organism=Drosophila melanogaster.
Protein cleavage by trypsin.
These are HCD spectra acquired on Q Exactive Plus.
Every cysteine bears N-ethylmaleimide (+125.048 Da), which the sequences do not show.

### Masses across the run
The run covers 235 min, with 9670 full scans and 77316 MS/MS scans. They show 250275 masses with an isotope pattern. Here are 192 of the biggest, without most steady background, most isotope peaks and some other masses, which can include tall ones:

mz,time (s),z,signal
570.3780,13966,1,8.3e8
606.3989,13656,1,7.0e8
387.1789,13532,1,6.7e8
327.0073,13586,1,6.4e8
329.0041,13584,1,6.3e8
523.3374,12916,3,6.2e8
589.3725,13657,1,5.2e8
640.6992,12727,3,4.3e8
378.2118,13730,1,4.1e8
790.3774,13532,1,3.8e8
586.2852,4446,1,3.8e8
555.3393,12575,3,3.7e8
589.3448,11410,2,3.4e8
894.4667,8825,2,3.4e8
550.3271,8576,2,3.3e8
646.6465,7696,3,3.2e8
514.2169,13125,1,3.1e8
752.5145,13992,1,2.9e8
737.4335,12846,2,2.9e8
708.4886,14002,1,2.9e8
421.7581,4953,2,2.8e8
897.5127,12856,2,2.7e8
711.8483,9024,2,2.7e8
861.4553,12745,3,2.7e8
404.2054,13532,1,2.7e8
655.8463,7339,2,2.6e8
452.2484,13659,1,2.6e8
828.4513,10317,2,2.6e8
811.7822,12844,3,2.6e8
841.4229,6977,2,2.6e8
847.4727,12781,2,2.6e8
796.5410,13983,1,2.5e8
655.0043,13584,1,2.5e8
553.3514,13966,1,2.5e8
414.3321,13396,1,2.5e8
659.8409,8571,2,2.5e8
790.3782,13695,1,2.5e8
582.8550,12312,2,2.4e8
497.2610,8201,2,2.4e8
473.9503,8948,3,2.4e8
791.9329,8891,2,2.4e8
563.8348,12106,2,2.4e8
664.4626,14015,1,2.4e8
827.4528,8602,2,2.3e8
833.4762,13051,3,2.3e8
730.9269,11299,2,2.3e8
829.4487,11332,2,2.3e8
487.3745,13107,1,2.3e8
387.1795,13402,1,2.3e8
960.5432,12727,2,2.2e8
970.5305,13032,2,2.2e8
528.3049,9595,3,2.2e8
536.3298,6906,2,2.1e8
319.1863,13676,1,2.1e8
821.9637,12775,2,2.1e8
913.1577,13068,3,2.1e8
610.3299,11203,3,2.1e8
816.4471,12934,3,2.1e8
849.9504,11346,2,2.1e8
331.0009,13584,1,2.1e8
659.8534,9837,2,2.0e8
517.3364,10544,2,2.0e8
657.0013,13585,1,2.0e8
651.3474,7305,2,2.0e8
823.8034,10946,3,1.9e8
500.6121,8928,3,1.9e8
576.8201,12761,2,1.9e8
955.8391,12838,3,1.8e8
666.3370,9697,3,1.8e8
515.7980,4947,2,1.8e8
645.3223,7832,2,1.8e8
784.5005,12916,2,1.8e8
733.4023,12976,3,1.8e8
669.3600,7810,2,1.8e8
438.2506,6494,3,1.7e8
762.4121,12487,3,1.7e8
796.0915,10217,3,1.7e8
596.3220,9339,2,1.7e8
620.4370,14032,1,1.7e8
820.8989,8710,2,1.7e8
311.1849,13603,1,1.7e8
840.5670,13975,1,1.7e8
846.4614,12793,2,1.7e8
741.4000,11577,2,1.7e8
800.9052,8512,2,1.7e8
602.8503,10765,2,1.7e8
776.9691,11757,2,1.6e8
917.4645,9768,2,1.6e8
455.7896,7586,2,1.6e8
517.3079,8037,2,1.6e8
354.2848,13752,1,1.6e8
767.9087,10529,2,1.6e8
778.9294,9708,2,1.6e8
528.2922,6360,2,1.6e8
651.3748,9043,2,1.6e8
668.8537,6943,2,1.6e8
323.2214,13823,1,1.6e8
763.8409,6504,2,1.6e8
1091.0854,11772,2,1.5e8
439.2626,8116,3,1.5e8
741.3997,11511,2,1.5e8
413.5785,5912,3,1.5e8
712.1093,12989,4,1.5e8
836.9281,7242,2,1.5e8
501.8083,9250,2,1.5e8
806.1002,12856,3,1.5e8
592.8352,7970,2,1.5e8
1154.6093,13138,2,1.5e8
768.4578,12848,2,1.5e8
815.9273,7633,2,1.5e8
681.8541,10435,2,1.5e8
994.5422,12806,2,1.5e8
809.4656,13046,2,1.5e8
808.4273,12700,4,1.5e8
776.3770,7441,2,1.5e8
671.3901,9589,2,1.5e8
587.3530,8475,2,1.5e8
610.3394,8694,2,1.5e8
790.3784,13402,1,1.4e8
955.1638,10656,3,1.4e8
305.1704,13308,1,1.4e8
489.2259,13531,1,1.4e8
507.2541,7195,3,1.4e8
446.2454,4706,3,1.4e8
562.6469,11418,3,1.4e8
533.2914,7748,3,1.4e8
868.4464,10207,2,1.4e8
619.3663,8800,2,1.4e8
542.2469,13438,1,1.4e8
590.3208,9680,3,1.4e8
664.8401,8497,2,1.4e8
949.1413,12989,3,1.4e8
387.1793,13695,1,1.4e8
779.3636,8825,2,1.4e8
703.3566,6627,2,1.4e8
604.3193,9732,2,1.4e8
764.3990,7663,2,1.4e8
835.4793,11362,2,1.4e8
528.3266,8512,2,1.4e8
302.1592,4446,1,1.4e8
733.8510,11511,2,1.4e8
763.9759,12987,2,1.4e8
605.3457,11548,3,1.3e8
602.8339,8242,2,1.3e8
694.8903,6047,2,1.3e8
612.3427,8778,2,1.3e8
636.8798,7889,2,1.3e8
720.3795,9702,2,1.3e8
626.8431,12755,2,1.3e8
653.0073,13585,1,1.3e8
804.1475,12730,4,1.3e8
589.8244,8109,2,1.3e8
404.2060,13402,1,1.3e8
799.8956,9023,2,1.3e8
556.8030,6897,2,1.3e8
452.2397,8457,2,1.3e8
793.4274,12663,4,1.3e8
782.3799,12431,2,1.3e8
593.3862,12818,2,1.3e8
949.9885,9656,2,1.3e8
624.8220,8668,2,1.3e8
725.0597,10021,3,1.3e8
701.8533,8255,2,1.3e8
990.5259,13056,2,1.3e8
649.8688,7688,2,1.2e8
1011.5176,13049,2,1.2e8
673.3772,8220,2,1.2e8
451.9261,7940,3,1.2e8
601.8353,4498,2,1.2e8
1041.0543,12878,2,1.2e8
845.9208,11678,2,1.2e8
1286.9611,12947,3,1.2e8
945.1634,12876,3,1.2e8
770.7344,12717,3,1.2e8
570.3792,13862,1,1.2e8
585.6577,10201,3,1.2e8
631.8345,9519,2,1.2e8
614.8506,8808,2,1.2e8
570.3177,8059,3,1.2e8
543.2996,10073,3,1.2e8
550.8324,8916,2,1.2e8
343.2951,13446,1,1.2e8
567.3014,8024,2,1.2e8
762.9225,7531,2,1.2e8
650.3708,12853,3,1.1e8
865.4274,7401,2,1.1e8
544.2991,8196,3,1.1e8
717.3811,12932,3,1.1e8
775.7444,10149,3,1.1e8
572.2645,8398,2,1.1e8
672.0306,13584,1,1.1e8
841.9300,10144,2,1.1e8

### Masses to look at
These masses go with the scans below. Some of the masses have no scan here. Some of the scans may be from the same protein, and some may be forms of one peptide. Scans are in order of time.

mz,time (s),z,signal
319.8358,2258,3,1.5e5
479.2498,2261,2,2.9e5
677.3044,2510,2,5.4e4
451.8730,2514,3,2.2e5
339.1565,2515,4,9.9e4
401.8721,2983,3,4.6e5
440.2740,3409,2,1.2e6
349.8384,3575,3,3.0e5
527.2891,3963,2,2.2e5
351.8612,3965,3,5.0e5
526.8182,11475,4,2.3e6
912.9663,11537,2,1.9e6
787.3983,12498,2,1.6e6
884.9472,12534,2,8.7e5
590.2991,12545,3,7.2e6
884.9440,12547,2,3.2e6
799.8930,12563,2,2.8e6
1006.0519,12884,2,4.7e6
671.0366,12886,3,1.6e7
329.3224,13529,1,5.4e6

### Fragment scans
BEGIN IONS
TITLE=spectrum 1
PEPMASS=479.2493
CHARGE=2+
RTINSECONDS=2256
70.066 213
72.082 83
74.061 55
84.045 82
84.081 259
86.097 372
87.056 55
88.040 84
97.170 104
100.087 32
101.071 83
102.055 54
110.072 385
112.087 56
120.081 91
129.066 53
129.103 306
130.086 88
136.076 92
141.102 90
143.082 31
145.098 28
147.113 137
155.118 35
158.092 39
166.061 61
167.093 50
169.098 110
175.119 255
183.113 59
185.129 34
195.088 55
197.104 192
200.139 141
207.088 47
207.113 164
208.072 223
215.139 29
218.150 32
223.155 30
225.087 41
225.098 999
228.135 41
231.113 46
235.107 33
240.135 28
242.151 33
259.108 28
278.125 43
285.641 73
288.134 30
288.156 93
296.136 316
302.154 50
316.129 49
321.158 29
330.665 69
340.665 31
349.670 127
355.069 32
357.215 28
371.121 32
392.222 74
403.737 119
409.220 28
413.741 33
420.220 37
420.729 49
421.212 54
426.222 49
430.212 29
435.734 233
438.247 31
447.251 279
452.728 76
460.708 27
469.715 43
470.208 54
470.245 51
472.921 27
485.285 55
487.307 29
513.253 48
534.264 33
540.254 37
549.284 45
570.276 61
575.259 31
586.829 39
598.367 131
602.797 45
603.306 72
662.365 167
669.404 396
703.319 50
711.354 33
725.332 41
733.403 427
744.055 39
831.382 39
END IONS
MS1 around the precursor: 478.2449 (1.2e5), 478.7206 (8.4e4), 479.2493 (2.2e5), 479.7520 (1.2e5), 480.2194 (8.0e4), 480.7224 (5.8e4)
Peak identities:
86.097  immonium L/I
87.056  immonium N
110.072  immonium H
112.087  immonium R-NH3
158.092  y1-NH3
175.119  y1
197.104  a2
207.088  b2-H2O
225.098  b2
278.125  b3-H2O
296.136  b3
403.737  y7-CH4SO^2
409.220  b4
435.734  y7^2
447.251  prec-CH4SO^2
470.245  prec-H2O^2
485.285  y4-CH4SO
549.284  y4
598.367  y5-CH4SO
662.365  y5
669.404  y6-CH4SO
733.403  y6
Best candidate: SHALNIM[Oxidation]R (firm)
Protein: tRNA (32-2'-O)-methyltransferase regulator THADA (THADA, Q9VWB9)

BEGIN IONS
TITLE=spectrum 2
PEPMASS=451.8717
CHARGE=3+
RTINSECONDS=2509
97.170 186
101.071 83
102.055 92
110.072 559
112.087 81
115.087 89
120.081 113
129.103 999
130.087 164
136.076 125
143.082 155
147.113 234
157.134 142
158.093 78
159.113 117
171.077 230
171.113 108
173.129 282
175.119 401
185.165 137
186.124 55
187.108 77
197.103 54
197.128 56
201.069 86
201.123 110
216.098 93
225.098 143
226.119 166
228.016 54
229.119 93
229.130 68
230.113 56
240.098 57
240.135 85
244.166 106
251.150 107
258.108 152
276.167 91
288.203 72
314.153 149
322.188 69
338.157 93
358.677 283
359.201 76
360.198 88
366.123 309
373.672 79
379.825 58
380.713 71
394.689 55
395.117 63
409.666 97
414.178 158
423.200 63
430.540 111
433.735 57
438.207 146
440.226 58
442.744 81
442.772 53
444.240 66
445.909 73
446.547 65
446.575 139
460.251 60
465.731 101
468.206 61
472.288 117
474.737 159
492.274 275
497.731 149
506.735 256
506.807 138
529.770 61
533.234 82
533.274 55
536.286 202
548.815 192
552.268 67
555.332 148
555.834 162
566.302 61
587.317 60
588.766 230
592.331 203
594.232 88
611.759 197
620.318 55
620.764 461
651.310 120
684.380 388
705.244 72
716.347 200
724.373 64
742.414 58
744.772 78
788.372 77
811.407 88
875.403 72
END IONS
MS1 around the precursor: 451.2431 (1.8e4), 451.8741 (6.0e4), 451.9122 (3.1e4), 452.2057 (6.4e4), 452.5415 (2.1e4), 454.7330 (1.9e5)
Peak identities:
110.072  immonium H
112.087  immonium R-NH3
158.093  y1-NH3
175.119  y1
276.167  y2
314.153  a2
338.157  y8^3
359.201  y3-CH4SO
394.689  y6^2
409.666  b6^2
414.178  y9^3
423.200  y3
430.540  prec-CH4SO^3
438.207  y7^2
472.288  y4-CH4SO
474.737  y8-CH4SO^2
497.731  y8-H2O^2
506.735  y8^2
536.286  y4
587.317  y5-CH4SO
588.766  y9-CH4SO^2
611.759  y9-H2O^2
620.764  y9^2
651.310  y5
724.373  y6-CH4SO
788.372  y6
811.407  y7-CH4SO
875.403  y7
Best candidate: ICHSHDLM[Oxidation]TR (firm)
Protein: tRNA (32-2'-O)-methyltransferase regulator THADA (THADA, Q9VWB9)

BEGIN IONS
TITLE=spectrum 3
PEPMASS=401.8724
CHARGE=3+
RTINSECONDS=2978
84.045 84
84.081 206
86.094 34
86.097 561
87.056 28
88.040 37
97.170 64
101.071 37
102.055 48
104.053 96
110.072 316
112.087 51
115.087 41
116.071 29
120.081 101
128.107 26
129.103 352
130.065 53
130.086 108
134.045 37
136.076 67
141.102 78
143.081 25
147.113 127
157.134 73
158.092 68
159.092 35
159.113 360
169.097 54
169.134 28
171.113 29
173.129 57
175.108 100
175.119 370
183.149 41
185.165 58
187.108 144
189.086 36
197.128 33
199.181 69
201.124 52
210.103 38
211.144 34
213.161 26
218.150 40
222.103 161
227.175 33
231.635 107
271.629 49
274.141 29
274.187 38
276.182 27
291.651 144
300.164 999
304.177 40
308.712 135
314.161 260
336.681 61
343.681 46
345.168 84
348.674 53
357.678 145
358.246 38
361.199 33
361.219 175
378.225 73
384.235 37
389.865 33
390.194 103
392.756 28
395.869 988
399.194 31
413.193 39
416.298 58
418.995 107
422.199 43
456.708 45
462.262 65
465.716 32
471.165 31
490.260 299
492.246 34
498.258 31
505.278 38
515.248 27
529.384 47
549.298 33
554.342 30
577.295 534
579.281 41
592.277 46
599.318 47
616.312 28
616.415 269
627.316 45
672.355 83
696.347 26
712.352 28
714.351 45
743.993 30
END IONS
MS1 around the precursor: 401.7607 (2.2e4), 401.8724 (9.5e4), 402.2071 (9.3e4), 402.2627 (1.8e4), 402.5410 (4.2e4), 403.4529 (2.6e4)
Peak identities:
84.045  immonium E-H2O
102.055  immonium E
110.072  immonium H
112.087  immonium R-NH3
120.081  immonium F
158.092  y1-NH3
159.092  immonium W
175.119  y1
274.187  y2
276.182  a2
304.177  b2
314.161  b4^2
348.674  b5-H2O^2
357.678  b5^2
361.219  y3
395.869  prec-H2O^3
413.193  b6-H2O^2
422.199  b6^2
456.708  b7-H2O^2
462.262  a3
465.716  b7^2
490.260  b3
515.248  b8^2
577.295  y5
599.318  a4
627.316  b4
714.351  b5
Best candidate: RFWHSESVR (firm)
Protein: tRNA (32-2'-O)-methyltransferase regulator THADA (THADA, Q9VWB9)

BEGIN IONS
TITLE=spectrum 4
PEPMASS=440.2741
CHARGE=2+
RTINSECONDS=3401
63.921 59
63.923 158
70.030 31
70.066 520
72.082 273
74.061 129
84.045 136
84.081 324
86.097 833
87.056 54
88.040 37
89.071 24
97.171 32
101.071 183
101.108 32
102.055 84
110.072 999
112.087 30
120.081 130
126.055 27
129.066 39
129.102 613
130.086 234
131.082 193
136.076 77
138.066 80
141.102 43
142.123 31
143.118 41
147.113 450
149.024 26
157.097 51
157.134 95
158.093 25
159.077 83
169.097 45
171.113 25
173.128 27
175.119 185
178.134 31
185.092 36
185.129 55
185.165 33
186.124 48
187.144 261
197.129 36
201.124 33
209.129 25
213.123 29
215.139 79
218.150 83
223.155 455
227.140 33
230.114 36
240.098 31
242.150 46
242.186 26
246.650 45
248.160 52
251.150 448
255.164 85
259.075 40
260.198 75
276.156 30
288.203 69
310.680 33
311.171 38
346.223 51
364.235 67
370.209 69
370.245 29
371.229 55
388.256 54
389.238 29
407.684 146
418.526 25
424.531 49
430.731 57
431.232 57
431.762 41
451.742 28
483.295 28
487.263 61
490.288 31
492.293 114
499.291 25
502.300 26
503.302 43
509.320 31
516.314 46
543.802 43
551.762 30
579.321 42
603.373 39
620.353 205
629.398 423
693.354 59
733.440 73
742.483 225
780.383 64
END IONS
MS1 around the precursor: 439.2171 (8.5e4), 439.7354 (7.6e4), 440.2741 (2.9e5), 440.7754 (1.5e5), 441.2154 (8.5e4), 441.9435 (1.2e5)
Peak identities:
84.045  immonium Q-NH3
84.081  immonium K-NH3
86.097  immonium L/I
101.071  immonium Q
101.108  immonium K
110.072  immonium H
129.102  y1-H2O
130.086  y1-NH3
147.113  y1
223.155  a2
242.150  LQ internal
242.186  y2-H2O
246.650  b4^2
251.150  b2
260.198  y2
310.680  b5^2
346.223  b3-H2O
364.235  b3
370.209  LQQ internal
370.245  y3-H2O
371.229  y3-NH3
388.256  y3
431.762  prec-NH3^2
483.295  LLQQ internal
492.293  b4
499.291  y4-NH3
516.314  y4
620.353  b5
629.398  y5
733.440  b6
742.483  y6
Best candidate: HLLQQLK (firm)
Protein: tRNA (32-2'-O)-methyltransferase regulator THADA (THADA, Q9VWB9)

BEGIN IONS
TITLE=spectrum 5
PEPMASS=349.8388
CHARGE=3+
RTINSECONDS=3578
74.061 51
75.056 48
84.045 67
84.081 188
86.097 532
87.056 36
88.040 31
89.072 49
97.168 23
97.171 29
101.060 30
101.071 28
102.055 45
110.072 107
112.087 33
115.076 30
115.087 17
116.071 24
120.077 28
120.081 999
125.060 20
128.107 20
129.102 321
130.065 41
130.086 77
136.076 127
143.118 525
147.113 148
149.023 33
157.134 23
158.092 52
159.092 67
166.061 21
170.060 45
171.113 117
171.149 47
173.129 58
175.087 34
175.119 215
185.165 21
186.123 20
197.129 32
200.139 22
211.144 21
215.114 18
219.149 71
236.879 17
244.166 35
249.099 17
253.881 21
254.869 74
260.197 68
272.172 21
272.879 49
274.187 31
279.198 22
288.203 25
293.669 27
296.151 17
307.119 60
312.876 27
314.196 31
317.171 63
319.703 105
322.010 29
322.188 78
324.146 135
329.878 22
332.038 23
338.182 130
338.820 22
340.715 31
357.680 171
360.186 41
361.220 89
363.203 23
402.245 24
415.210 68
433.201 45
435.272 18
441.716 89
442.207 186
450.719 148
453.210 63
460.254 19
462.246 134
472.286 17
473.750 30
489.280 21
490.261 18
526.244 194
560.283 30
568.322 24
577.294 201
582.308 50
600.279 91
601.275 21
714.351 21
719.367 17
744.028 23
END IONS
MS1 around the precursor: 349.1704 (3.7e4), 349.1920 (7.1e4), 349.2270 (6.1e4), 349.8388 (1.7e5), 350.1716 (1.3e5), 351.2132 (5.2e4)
Relative to scan 3, the neutral mass is about 156.10 Da lighter. Shared peaks include that scan's y1, y2, y3 and y5.
Peak identities:
84.045  immonium E-H2O
102.055  immonium E
110.072  immonium H
112.087  immonium R-NH3
120.081  immonium F
158.092  y1-NH3
159.092  immonium W
175.119  y1
274.187  y2
357.680  y6^2
361.220  y3
441.716  y7-H2O^2
442.207  y7-NH3^2
450.719  y7^2
490.261  y4
577.294  y5
714.351  y6
Best candidate: FWHSESVR (firm)
Protein: tRNA (32-2'-O)-methyltransferase regulator THADA (THADA, Q9VWB9)

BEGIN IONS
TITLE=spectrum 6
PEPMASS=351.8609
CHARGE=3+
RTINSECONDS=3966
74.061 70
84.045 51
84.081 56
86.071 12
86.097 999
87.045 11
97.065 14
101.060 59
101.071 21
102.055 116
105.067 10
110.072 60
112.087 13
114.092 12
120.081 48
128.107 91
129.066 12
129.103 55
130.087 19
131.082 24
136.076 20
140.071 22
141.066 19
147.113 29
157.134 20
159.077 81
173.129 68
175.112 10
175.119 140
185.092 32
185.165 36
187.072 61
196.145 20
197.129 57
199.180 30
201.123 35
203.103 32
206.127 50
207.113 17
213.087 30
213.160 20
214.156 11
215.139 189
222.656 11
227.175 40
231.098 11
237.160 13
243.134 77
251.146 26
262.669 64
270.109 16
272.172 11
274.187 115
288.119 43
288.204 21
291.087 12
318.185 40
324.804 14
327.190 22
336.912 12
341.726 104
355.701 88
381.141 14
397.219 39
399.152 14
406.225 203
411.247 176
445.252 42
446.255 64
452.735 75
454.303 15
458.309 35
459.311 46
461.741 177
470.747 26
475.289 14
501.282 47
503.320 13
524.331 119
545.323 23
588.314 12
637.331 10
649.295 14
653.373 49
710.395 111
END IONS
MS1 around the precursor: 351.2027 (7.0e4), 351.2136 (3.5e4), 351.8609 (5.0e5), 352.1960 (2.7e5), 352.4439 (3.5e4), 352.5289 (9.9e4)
Peak identities:
74.061  immonium T
84.045  immonium E-H2O
86.097  immonium L/I
102.055  immonium E
110.072  immonium H
112.087  immonium R-NH3
131.082  TG-CO internal
141.066  TG-H2O internal
159.077  TG internal
175.119  y1
187.072  GE internal
203.103  ET-CO internal
206.127  y3^2
213.087  ET-H2O internal
215.139  a2
231.098  ET internal
243.134  b2
262.669  y4^2
270.109  ETG-H2O internal
274.187  y2
288.119  ETG internal
318.185  y5-H2O^2
327.190  y5^2
355.701  y6^2
397.219  y7-H2O^2
406.225  y7^2
411.247  y3
461.741  y8-H2O^2
470.747  y8^2
524.331  y4
653.373  y5
710.395  y6
Best candidate: LETGELHVR (firm)
Protein: tRNA (32-2'-O)-methyltransferase regulator THADA (THADA, Q9VWB9)

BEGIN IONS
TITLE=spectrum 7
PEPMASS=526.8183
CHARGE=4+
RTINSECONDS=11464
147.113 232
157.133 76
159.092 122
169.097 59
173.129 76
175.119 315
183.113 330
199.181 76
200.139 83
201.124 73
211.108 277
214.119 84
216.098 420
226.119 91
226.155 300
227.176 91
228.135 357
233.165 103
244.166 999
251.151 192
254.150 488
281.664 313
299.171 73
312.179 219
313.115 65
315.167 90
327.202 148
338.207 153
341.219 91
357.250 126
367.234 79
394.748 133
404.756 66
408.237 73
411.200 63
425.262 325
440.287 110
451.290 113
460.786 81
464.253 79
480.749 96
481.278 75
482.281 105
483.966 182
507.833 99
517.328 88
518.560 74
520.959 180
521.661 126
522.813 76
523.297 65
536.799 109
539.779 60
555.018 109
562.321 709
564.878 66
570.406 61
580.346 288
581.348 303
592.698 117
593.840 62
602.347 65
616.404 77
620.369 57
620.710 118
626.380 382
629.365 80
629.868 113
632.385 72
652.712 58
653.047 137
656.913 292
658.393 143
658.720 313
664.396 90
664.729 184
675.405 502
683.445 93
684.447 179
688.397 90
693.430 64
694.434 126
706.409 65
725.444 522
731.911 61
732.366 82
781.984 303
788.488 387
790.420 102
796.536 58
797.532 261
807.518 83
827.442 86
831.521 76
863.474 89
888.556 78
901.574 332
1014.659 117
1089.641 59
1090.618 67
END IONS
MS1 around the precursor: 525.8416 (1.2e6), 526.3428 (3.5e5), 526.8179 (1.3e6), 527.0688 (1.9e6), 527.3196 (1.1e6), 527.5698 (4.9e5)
Peak identities:
175.119  y1
199.181  LL-CO internal
200.139  a2
211.108  b2-NH3
214.119  NV internal
216.098  NT internal
227.176  LL internal
228.135  b2
251.151  LH internal
281.664  y4^2
299.171  GQL internal
312.179  y2
315.167  TNV internal
327.202  NVL internal
338.207  y5^2
394.748  y6^2
408.237  y3-NH3
425.262  y3
451.290  y7^2
480.749  b9-NH3^2
483.966  y12^3
507.833  y8^2
521.661  y13^3
536.799  b10-H2O^2
562.321  y4
592.698  y15^3
602.347  b11^2
626.380  y16^3
656.913  y11^2
664.396  y17^3
664.729  y17^3 isotope
675.405  y5
725.444  y12^2
781.984  y13^2
788.488  y6
831.521  y14^2
901.574  y7
1014.659  y8
Best candidate: LNTNVLHGQLLLLLHLHR (firm)
Protein: tRNA (32-2'-O)-methyltransferase regulator THADA (THADA, Q9VWB9)

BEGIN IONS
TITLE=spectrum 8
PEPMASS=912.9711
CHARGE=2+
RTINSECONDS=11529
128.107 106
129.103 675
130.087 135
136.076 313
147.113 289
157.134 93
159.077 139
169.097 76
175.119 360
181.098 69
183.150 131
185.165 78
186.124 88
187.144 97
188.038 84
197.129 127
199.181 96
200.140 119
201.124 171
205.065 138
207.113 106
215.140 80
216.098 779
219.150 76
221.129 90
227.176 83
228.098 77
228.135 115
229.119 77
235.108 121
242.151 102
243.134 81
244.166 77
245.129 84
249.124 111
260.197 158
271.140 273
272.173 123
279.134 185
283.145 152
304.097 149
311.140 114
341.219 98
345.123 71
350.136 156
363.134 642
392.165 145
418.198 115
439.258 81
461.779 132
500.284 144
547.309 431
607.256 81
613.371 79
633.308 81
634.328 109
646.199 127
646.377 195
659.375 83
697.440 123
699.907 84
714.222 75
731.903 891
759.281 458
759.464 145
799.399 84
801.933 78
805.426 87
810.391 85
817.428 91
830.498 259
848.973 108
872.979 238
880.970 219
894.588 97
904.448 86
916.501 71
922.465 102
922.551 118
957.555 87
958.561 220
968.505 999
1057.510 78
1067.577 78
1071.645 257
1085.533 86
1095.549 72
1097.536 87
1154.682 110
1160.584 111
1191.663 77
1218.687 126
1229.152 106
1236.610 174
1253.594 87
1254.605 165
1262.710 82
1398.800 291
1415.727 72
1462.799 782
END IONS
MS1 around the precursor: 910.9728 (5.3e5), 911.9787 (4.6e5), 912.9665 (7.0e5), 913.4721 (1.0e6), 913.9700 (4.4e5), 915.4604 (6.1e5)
Peak identities:
129.103  y1-H2O
130.087  y1-NH3
147.113  y1
159.077  b2
216.098  b3
260.197  y2
341.219  ALVG internal
345.123  b4-H2O
363.134  b4
392.165  M[Oxidation]PF internal
547.309  y5
607.256  b6
633.308  PFM[Oxidation]LQ internal
646.377  y6
699.907  y13-CH4SO^2
731.903  y13^2
759.464  y7
805.426  y14^2
830.498  y8
880.970  prec-CH4SO^2
904.448  prec-NH3^2
958.561  y9
1071.645  y10
1154.682  y11-CH4SO
1218.687  y11
1398.800  y13-CH4SO
1462.799  y13
Best candidate: SAGM[Oxidation]PFM[Oxidation]LQALVGTELK (good)
Protein: tRNA (32-2'-O)-methyltransferase regulator THADA (THADA, Q9VWB9)

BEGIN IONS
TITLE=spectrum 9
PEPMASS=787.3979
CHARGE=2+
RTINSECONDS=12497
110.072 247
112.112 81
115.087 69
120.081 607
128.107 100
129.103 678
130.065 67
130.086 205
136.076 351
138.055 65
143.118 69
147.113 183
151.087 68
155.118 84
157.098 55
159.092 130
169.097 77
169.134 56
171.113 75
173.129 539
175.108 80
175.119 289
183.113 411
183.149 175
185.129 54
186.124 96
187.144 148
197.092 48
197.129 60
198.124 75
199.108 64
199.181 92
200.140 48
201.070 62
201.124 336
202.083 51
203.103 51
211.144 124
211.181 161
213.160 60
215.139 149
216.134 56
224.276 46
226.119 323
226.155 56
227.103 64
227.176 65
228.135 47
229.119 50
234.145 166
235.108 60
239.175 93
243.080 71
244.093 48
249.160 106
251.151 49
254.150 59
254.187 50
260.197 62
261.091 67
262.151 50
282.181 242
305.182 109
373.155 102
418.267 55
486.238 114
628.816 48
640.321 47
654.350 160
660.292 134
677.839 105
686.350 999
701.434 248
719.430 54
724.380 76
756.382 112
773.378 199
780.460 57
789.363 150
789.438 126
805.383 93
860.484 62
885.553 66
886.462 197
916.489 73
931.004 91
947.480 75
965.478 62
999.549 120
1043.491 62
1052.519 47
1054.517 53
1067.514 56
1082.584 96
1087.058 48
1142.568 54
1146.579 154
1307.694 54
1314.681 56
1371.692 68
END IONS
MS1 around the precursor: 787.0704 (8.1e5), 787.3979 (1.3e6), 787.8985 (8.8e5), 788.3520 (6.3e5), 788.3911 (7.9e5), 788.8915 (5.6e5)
Peak identities:
159.092  immonium W
175.108  a2
175.119  y1
203.103  b2
373.155  PQM[Oxidation] internal
486.238  PQM[Oxidation]I internal
654.350  y10-CH4SO^2
660.292  y4
677.839  y10-NH3^2
686.350  y10^2
773.378  y5
886.462  y6
999.549  y7
1082.584  y8-CH4SO
1142.568  b9
1146.579  y8
1307.694  y10-CH4SO
1371.692  y10
Best candidate: TTPQM[Oxidation]ILLCAWR (firm)
Protein: tRNA (32-2'-O)-methyltransferase regulator THADA (THADA, Q9VWB9)

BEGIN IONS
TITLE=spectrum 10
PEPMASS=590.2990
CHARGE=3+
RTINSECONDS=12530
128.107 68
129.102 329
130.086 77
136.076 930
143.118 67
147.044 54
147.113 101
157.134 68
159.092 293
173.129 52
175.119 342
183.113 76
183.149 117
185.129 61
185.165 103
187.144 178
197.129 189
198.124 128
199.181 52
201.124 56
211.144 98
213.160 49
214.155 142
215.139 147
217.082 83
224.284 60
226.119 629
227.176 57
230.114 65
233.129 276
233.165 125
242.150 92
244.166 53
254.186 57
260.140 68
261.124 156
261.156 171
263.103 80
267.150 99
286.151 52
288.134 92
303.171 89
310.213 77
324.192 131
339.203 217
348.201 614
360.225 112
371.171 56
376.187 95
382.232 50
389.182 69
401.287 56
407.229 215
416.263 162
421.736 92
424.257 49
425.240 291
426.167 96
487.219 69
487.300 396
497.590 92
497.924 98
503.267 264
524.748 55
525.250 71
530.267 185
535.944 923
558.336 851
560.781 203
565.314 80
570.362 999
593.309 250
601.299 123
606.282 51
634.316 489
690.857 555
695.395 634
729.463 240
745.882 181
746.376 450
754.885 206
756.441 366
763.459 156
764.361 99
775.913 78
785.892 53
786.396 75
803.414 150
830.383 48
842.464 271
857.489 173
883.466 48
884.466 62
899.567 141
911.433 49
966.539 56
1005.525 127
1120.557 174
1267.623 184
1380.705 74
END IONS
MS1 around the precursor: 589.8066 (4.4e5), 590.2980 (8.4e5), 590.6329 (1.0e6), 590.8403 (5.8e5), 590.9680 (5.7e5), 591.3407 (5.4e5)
Peak identities:
136.076  immonium Y
157.134  AL-CO internal
175.119  y1
185.129  AL internal
198.124  PQ-CO internal
214.155  QL-CO internal
226.119  PQ internal
233.129  a2
242.150  QL internal
261.124  b2
263.103  FD internal
286.151  y2-NH3
339.203  PQL internal
348.201  y6^2
371.171  b3-H2O
376.187  LFD internal
389.182  b3
416.263  y3
421.736  y7^2
426.167  FDY internal
487.300  y4
503.267  y8^2
535.944  y13^3
558.336  y5
560.781  y9^2
601.299  PQLFD internal
606.282  b9^2
634.316  y10^2
690.857  y11^2
695.395  y6
745.882  y12-H2O^2
746.376  y12-NH3^2
754.885  y12^2
764.361  b6
803.414  y13^2
842.464  y7
1005.525  y8
1120.557  y9
1267.623  y10
1380.705  y11
Best candidate: YPQLFDYFHAALQR (firm)
Protein: tRNA (32-2'-O)-methyltransferase regulator THADA (THADA, Q9VWB9)

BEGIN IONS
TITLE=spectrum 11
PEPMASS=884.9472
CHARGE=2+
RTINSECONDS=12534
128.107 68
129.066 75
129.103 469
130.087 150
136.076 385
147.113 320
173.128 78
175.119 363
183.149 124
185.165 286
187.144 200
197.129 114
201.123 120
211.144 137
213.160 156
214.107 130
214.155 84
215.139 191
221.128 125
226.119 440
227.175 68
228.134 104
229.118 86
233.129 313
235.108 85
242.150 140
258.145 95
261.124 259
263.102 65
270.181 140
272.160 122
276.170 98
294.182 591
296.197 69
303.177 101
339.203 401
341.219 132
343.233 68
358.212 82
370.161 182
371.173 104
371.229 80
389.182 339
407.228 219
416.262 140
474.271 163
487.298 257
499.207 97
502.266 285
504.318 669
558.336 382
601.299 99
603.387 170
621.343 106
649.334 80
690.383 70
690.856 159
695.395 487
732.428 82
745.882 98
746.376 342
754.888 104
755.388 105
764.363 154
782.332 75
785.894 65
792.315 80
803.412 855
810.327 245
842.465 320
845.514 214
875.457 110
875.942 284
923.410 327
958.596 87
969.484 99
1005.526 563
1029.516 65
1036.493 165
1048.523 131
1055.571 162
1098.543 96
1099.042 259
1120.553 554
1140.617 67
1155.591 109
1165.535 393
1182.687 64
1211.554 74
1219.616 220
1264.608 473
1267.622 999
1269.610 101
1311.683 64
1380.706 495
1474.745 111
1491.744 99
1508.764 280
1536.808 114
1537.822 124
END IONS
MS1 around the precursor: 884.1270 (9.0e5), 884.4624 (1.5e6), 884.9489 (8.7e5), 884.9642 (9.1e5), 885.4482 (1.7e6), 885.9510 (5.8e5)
Same neutral mass as scan 10, in a different charge state and at about the same time. Shared peaks include that scan's y7, y8, y9, y10, y11, y11^2, y12^2 and y13^2.
Peak identities:
136.076  immonium Y
175.119  y1
214.155  QL-CO internal
226.119  PQ internal
233.129  a2
235.108  FD-CO internal
242.150  QL internal
261.124  b2
263.102  FD internal
303.177  y2
339.203  PQL internal
371.173  b3-H2O
389.182  b3
416.262  y3
474.271  a4
487.298  y4
502.266  b4
558.336  y5
601.299  PQLFD internal
621.343  a5
649.334  b5
690.856  y11^2
695.395  y6
745.882  y12-H2O^2
746.376  y12-NH3^2
754.888  y12^2
755.388  y12^2 isotope
764.363  b6
803.412  y13^2
842.465  y7
875.942  prec-H2O^2
1005.526  y8
1120.553  y9
1211.554  b9
1267.622  y10
1380.706  y11
1491.744  y12-NH3
1508.764  y12
Best candidate: YPQLFDYFHAALQR (firm)
Protein: tRNA (32-2'-O)-methyltransferase regulator THADA (THADA, Q9VWB9)

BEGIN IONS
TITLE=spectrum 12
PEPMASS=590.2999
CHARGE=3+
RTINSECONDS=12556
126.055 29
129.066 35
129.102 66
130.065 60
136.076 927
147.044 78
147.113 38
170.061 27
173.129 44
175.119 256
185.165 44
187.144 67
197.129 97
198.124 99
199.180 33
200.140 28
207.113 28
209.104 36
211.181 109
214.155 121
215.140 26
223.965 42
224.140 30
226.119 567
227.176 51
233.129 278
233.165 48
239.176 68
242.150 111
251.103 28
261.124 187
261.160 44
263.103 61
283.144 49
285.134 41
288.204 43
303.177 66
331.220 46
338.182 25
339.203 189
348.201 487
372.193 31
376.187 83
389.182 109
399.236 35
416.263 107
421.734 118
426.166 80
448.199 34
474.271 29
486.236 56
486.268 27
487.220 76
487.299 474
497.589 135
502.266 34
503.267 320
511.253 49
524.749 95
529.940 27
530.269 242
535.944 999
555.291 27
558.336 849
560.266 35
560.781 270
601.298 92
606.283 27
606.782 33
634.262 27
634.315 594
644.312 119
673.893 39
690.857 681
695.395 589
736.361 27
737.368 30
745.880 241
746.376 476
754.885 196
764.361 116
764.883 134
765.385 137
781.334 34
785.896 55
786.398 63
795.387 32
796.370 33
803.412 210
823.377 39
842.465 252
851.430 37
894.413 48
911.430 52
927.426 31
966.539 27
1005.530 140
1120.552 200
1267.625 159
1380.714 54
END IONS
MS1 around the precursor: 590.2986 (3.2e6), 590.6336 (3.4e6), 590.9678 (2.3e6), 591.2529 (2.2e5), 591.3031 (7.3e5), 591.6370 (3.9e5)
Same neutral mass as scan 11, at another charge and at about the same time. The peaks in common include that scan's y7, y8, y9, y10, y11, y11^2, y12^2 and y13^2.
Peak identities:
136.076  immonium Y
175.119  y1
198.124  PQ-CO internal
209.104  HA internal
214.155  QL-CO internal
226.119  PQ internal
233.129  a2
233.165  LF-CO internal
242.150  QL internal
261.124  b2
261.160  LF internal
263.103  FD internal
285.134  FH internal
303.177  y2
339.203  PQL internal
348.201  y6^2
376.187  LFD internal
389.182  b3
399.236  y3-NH3
416.263  y3
421.734  y7^2
426.166  FDY internal
448.199  YFH internal
474.271  a4
486.268  PQLF internal
487.299  y4
502.266  b4
503.267  y8^2
535.944  y13^3
558.336  y5
560.781  y9^2
601.298  PQLFD internal
606.283  b9^2
606.782  b9^2 isotope
634.315  y10^2
690.857  y11^2
695.395  y6
745.880  y12-H2O^2
746.376  y12-NH3^2
754.885  y12^2
764.361  b6
803.412  y13^2
842.465  y7
927.426  b7
1005.530  y8
1120.552  y9
1267.625  y10
1380.714  y11
Best candidate: YPQLFDYFHAALQR (firm)
Protein: tRNA (32-2'-O)-methyltransferase regulator THADA (THADA, Q9VWB9)

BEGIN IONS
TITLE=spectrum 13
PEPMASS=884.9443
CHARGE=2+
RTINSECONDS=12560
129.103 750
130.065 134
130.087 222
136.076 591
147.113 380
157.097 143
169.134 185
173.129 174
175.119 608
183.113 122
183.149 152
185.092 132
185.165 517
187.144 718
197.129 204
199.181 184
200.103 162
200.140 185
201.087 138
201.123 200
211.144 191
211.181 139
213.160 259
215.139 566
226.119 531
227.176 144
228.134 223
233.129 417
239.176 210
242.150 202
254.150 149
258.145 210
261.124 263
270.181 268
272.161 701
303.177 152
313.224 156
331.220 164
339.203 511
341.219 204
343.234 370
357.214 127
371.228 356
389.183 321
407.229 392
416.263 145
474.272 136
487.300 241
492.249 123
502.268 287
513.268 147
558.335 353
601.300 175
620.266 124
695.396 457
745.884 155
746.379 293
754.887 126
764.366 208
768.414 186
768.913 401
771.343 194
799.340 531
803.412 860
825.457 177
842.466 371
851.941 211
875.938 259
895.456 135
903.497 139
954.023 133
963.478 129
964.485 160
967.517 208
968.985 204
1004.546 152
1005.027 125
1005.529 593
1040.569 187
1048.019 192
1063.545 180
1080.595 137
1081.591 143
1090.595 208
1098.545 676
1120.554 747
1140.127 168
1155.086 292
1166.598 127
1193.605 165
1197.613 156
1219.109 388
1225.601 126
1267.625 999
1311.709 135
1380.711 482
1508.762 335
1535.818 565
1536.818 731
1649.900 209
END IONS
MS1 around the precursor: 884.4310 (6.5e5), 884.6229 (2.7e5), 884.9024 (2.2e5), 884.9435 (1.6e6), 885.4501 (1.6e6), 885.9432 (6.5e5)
The same neutral mass as scan 10, at another charge and at about the same time. Recurring here: scan 10's y6, y7, y8, y9, y10, y11, y12^2 and y13^2.
Peak identities:
136.076  immonium Y
175.119  y1
233.129  a2
261.124  b2
303.177  y2
339.203  PQL internal
389.183  b3
416.263  y3
474.272  a4
487.300  y4
502.268  b4
558.335  y5
601.300  PQLFD internal
695.396  y6
745.884  y12-H2O^2
746.379  y12-NH3^2
754.887  y12^2
764.366  b6
803.412  y13^2
842.466  y7
875.938  prec-H2O^2
1005.529  y8
1120.554  y9
1267.625  y10
1380.711  y11
1508.762  y12
Best candidate: YPQLFDYFHAALQR (firm)
Protein: tRNA (32-2'-O)-methyltransferase regulator THADA (THADA, Q9VWB9)

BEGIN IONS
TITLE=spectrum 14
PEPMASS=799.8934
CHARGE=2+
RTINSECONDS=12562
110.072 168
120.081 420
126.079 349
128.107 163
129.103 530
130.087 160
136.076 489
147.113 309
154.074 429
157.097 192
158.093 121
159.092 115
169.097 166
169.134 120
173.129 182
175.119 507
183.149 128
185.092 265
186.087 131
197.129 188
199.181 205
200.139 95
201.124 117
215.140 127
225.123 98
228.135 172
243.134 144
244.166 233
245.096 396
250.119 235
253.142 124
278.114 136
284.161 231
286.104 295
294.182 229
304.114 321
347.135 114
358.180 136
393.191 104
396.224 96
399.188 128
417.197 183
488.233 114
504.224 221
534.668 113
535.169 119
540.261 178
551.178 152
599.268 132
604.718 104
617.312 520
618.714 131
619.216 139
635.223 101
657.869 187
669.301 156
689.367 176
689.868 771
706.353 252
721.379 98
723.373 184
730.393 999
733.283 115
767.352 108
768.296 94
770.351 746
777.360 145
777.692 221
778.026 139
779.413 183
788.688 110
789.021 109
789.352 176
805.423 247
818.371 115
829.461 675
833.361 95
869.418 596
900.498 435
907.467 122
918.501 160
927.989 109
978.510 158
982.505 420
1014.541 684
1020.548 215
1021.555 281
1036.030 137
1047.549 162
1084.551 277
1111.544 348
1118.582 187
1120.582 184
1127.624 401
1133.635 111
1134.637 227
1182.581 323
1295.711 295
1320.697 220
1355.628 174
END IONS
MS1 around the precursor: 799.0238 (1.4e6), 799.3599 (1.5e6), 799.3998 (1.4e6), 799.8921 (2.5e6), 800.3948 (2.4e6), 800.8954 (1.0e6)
Peak identities:
120.081  immonium F
158.093  y1-NH3
175.119  y1
286.104  b3-H2O
304.114  b3
393.191  y3
399.188  b4-H2O
417.197  b4
488.233  b5
540.261  y4
599.268  b6-H2O
669.301  y5
706.353  y6-CH4SO
770.351  y6
805.423  y7-CH4SO
869.418  y7
918.501  y8-CH4SO
982.505  y8
1047.549  y9-CH4SO
1111.544  y9
1118.582  y10-CH4SO
1182.581  y10
Best candidate: SSELAELVTEFM[Oxidation]AR (firm)
Protein: tRNA (32-2'-O)-methyltransferase regulator THADA (THADA, Q9VWB9)

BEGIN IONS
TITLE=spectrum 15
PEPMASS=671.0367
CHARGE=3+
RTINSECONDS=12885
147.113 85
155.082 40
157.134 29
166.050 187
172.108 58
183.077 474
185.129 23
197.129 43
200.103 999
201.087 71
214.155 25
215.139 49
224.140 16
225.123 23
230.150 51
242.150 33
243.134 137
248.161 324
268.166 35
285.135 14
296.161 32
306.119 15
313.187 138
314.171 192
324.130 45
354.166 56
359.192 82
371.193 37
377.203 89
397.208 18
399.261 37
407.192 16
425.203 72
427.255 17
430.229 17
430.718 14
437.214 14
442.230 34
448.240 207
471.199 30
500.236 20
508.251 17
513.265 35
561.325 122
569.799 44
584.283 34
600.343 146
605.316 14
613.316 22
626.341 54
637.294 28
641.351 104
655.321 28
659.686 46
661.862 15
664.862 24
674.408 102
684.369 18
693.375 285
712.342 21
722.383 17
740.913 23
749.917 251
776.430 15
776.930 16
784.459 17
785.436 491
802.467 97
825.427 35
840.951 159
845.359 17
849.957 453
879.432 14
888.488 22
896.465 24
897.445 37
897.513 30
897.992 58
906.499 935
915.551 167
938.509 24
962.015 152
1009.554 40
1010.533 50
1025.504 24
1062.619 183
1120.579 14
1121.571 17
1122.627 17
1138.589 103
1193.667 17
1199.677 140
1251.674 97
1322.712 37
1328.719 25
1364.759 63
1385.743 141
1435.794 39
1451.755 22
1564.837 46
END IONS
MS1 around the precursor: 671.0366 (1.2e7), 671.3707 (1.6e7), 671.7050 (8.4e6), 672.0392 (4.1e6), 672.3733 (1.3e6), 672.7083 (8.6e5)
Peak identities:
147.113  y1
157.134  AI-CO internal
172.108  a2
183.077  b2-NH3
185.129  AI internal
200.103  b2
201.087  EA internal
214.155  QL-CO internal
215.139  LE-CO internal
225.123  LE-H2O internal
230.150  y2-H2O
242.150  QL internal
243.134  LE internal
248.161  y2
285.135  HF internal
296.161  b3-NH3
306.119  GEH-H2O internal
313.187  b3
314.171  LEA internal
324.130  GEH internal
359.192  y3-H2O
371.193  QLE internal
377.203  y3
425.203  b4-NH3
427.255  LEAI internal
430.229  y4-H2O
437.214  IGEH internal
442.230  b4
448.240  y4
471.199  GEHF internal
513.265  b5
561.325  y5
600.343  y10^2
605.316  b11^2
664.862  y11^2
674.408  y6
684.369  y12-H2O^2
693.375  y12^2
740.913  y13-H2O^2
749.917  y13^2
776.430  y14-H2O^2
776.930  y14-NH3^2
784.459  y7-H2O
785.436  y14^2
802.467  y7
840.951  y15-H2O^2
849.957  y15^2
897.992  y16-NH3^2
906.499  y16^2
915.551  y8
962.015  y17-NH3^2
1062.619  y9
1199.677  y10
1328.719  y11
1385.743  y12
Best candidate: AQLEAIGEHFLQLLAETK (firm)
Protein: tRNA (32-2'-O)-methyltransferase regulator THADA (THADA, Q9VWB9)

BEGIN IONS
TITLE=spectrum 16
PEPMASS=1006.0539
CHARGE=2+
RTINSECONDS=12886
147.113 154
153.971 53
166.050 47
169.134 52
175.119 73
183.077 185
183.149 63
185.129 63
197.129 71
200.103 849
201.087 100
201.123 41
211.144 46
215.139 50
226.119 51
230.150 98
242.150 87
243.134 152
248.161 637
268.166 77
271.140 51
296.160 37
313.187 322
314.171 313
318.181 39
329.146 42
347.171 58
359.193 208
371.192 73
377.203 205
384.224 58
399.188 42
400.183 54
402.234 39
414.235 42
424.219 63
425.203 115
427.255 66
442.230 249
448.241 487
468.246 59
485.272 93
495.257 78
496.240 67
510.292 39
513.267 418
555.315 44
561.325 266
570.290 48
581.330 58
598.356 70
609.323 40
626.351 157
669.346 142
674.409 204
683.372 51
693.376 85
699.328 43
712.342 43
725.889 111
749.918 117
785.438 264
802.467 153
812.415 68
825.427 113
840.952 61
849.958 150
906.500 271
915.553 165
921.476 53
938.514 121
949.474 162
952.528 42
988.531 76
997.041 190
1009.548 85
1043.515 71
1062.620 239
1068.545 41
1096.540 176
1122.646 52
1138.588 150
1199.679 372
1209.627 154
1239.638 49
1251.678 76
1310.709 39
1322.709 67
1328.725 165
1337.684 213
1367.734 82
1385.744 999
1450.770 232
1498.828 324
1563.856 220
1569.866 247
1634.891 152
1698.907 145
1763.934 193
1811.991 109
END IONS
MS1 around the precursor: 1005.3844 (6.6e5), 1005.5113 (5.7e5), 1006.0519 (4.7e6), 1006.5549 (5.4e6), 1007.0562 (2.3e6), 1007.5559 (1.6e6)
The same neutral mass as scan 15, in a different charge state and at about the same time. The peaks in common include scan 15's y10, y11, y12, y12^2, y13^2, y14^2, y15^2 and y16^2.
Peak identities:
147.113  y1
183.077  b2-NH3
185.129  AI internal
200.103  b2
201.087  EA internal
215.139  LE-CO internal
230.150  y2-H2O
242.150  QL internal
243.134  LE internal
248.161  y2
296.160  b3-NH3
313.187  b3
314.171  LEA internal
359.193  y3-H2O
371.192  QLE internal
377.203  y3
414.235  a4
424.219  b4-H2O
425.203  b4-NH3
427.255  LEAI internal
442.230  b4
448.241  y4
485.272  a5
495.257  b5-H2O
496.240  b5-NH3
513.267  b5
561.325  y5
598.356  a6
609.323  b6-NH3
626.351  b6
669.346  b12^2
674.409  y6
683.372  b7
693.376  y12^2
725.889  b13^2
749.918  y13^2
785.438  y14^2
802.467  y7
812.415  b8
840.952  y15-H2O^2
849.958  y15^2
906.500  y16^2
915.553  y8
921.476  a9
949.474  b9
997.041  prec-H2O^2
1062.620  y9
1068.545  a10
1096.540  b10
1199.679  y10
1209.627  b11
1310.709  y11-H2O
1328.725  y11
1337.684  b12
1367.734  y12-H2O
1385.744  y12
1450.770  b13
1498.828  y13
1563.856  b14
1569.866  y14
1634.891  b15
1698.907  y15
1763.934  b16
1811.991  y16
Best candidate: AQLEAIGEHFLQLLAETK (good)
Protein: tRNA (32-2'-O)-methyltransferase regulator THADA (THADA, Q9VWB9)

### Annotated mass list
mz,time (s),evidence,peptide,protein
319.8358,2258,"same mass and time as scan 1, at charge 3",SHALNIM[Oxidation]R,THADA
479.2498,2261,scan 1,SHALNIM[Oxidation]R,THADA
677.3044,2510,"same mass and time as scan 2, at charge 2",ICHSHDLM[Oxidation]TR,THADA
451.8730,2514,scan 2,ICHSHDLM[Oxidation]TR,THADA
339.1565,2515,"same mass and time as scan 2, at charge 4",ICHSHDLM[Oxidation]TR,THADA
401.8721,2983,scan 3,RFWHSESVR,THADA
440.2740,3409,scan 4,HLLQQLK,THADA
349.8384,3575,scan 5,FWHSESVR,THADA
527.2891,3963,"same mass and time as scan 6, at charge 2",LETGELHVR,THADA
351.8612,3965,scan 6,LETGELHVR,THADA
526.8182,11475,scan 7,LNTNVLHGQLLLLLHLHR,THADA
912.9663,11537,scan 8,SAGM[Oxidation]PFM[Oxidation]LQALVGTELK,THADA
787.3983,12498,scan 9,TTPQM[Oxidation]ILLCAWR,THADA
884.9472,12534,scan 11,YPQLFDYFHAALQR,THADA
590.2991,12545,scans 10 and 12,YPQLFDYFHAALQR,THADA
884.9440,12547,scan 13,YPQLFDYFHAALQR,THADA
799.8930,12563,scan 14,SSELAELVTEFM[Oxidation]AR,THADA
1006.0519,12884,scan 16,AQLEAIGEHFLQLLAETK,THADA
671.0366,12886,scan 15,AQLEAIGEHFLQLLAETK,THADA
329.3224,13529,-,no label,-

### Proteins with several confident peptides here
- Scans 1, 2, 3, 4, 5, 6, 7, 8, 9, 10, 11, 12, 13, 14, 15 and 16: 12 peptides of tRNA (32-2'-O)-methyltransferase regulator THADA (THADA, Q9VWB9). These scans cover residues 820-826, 897-908, 946-963, 981-989, 1024-1040, 1072-1079, 1084-1097, 1137-1145, 1157-1170, 1229-1238 and 1282-1299 of its 1746 residues.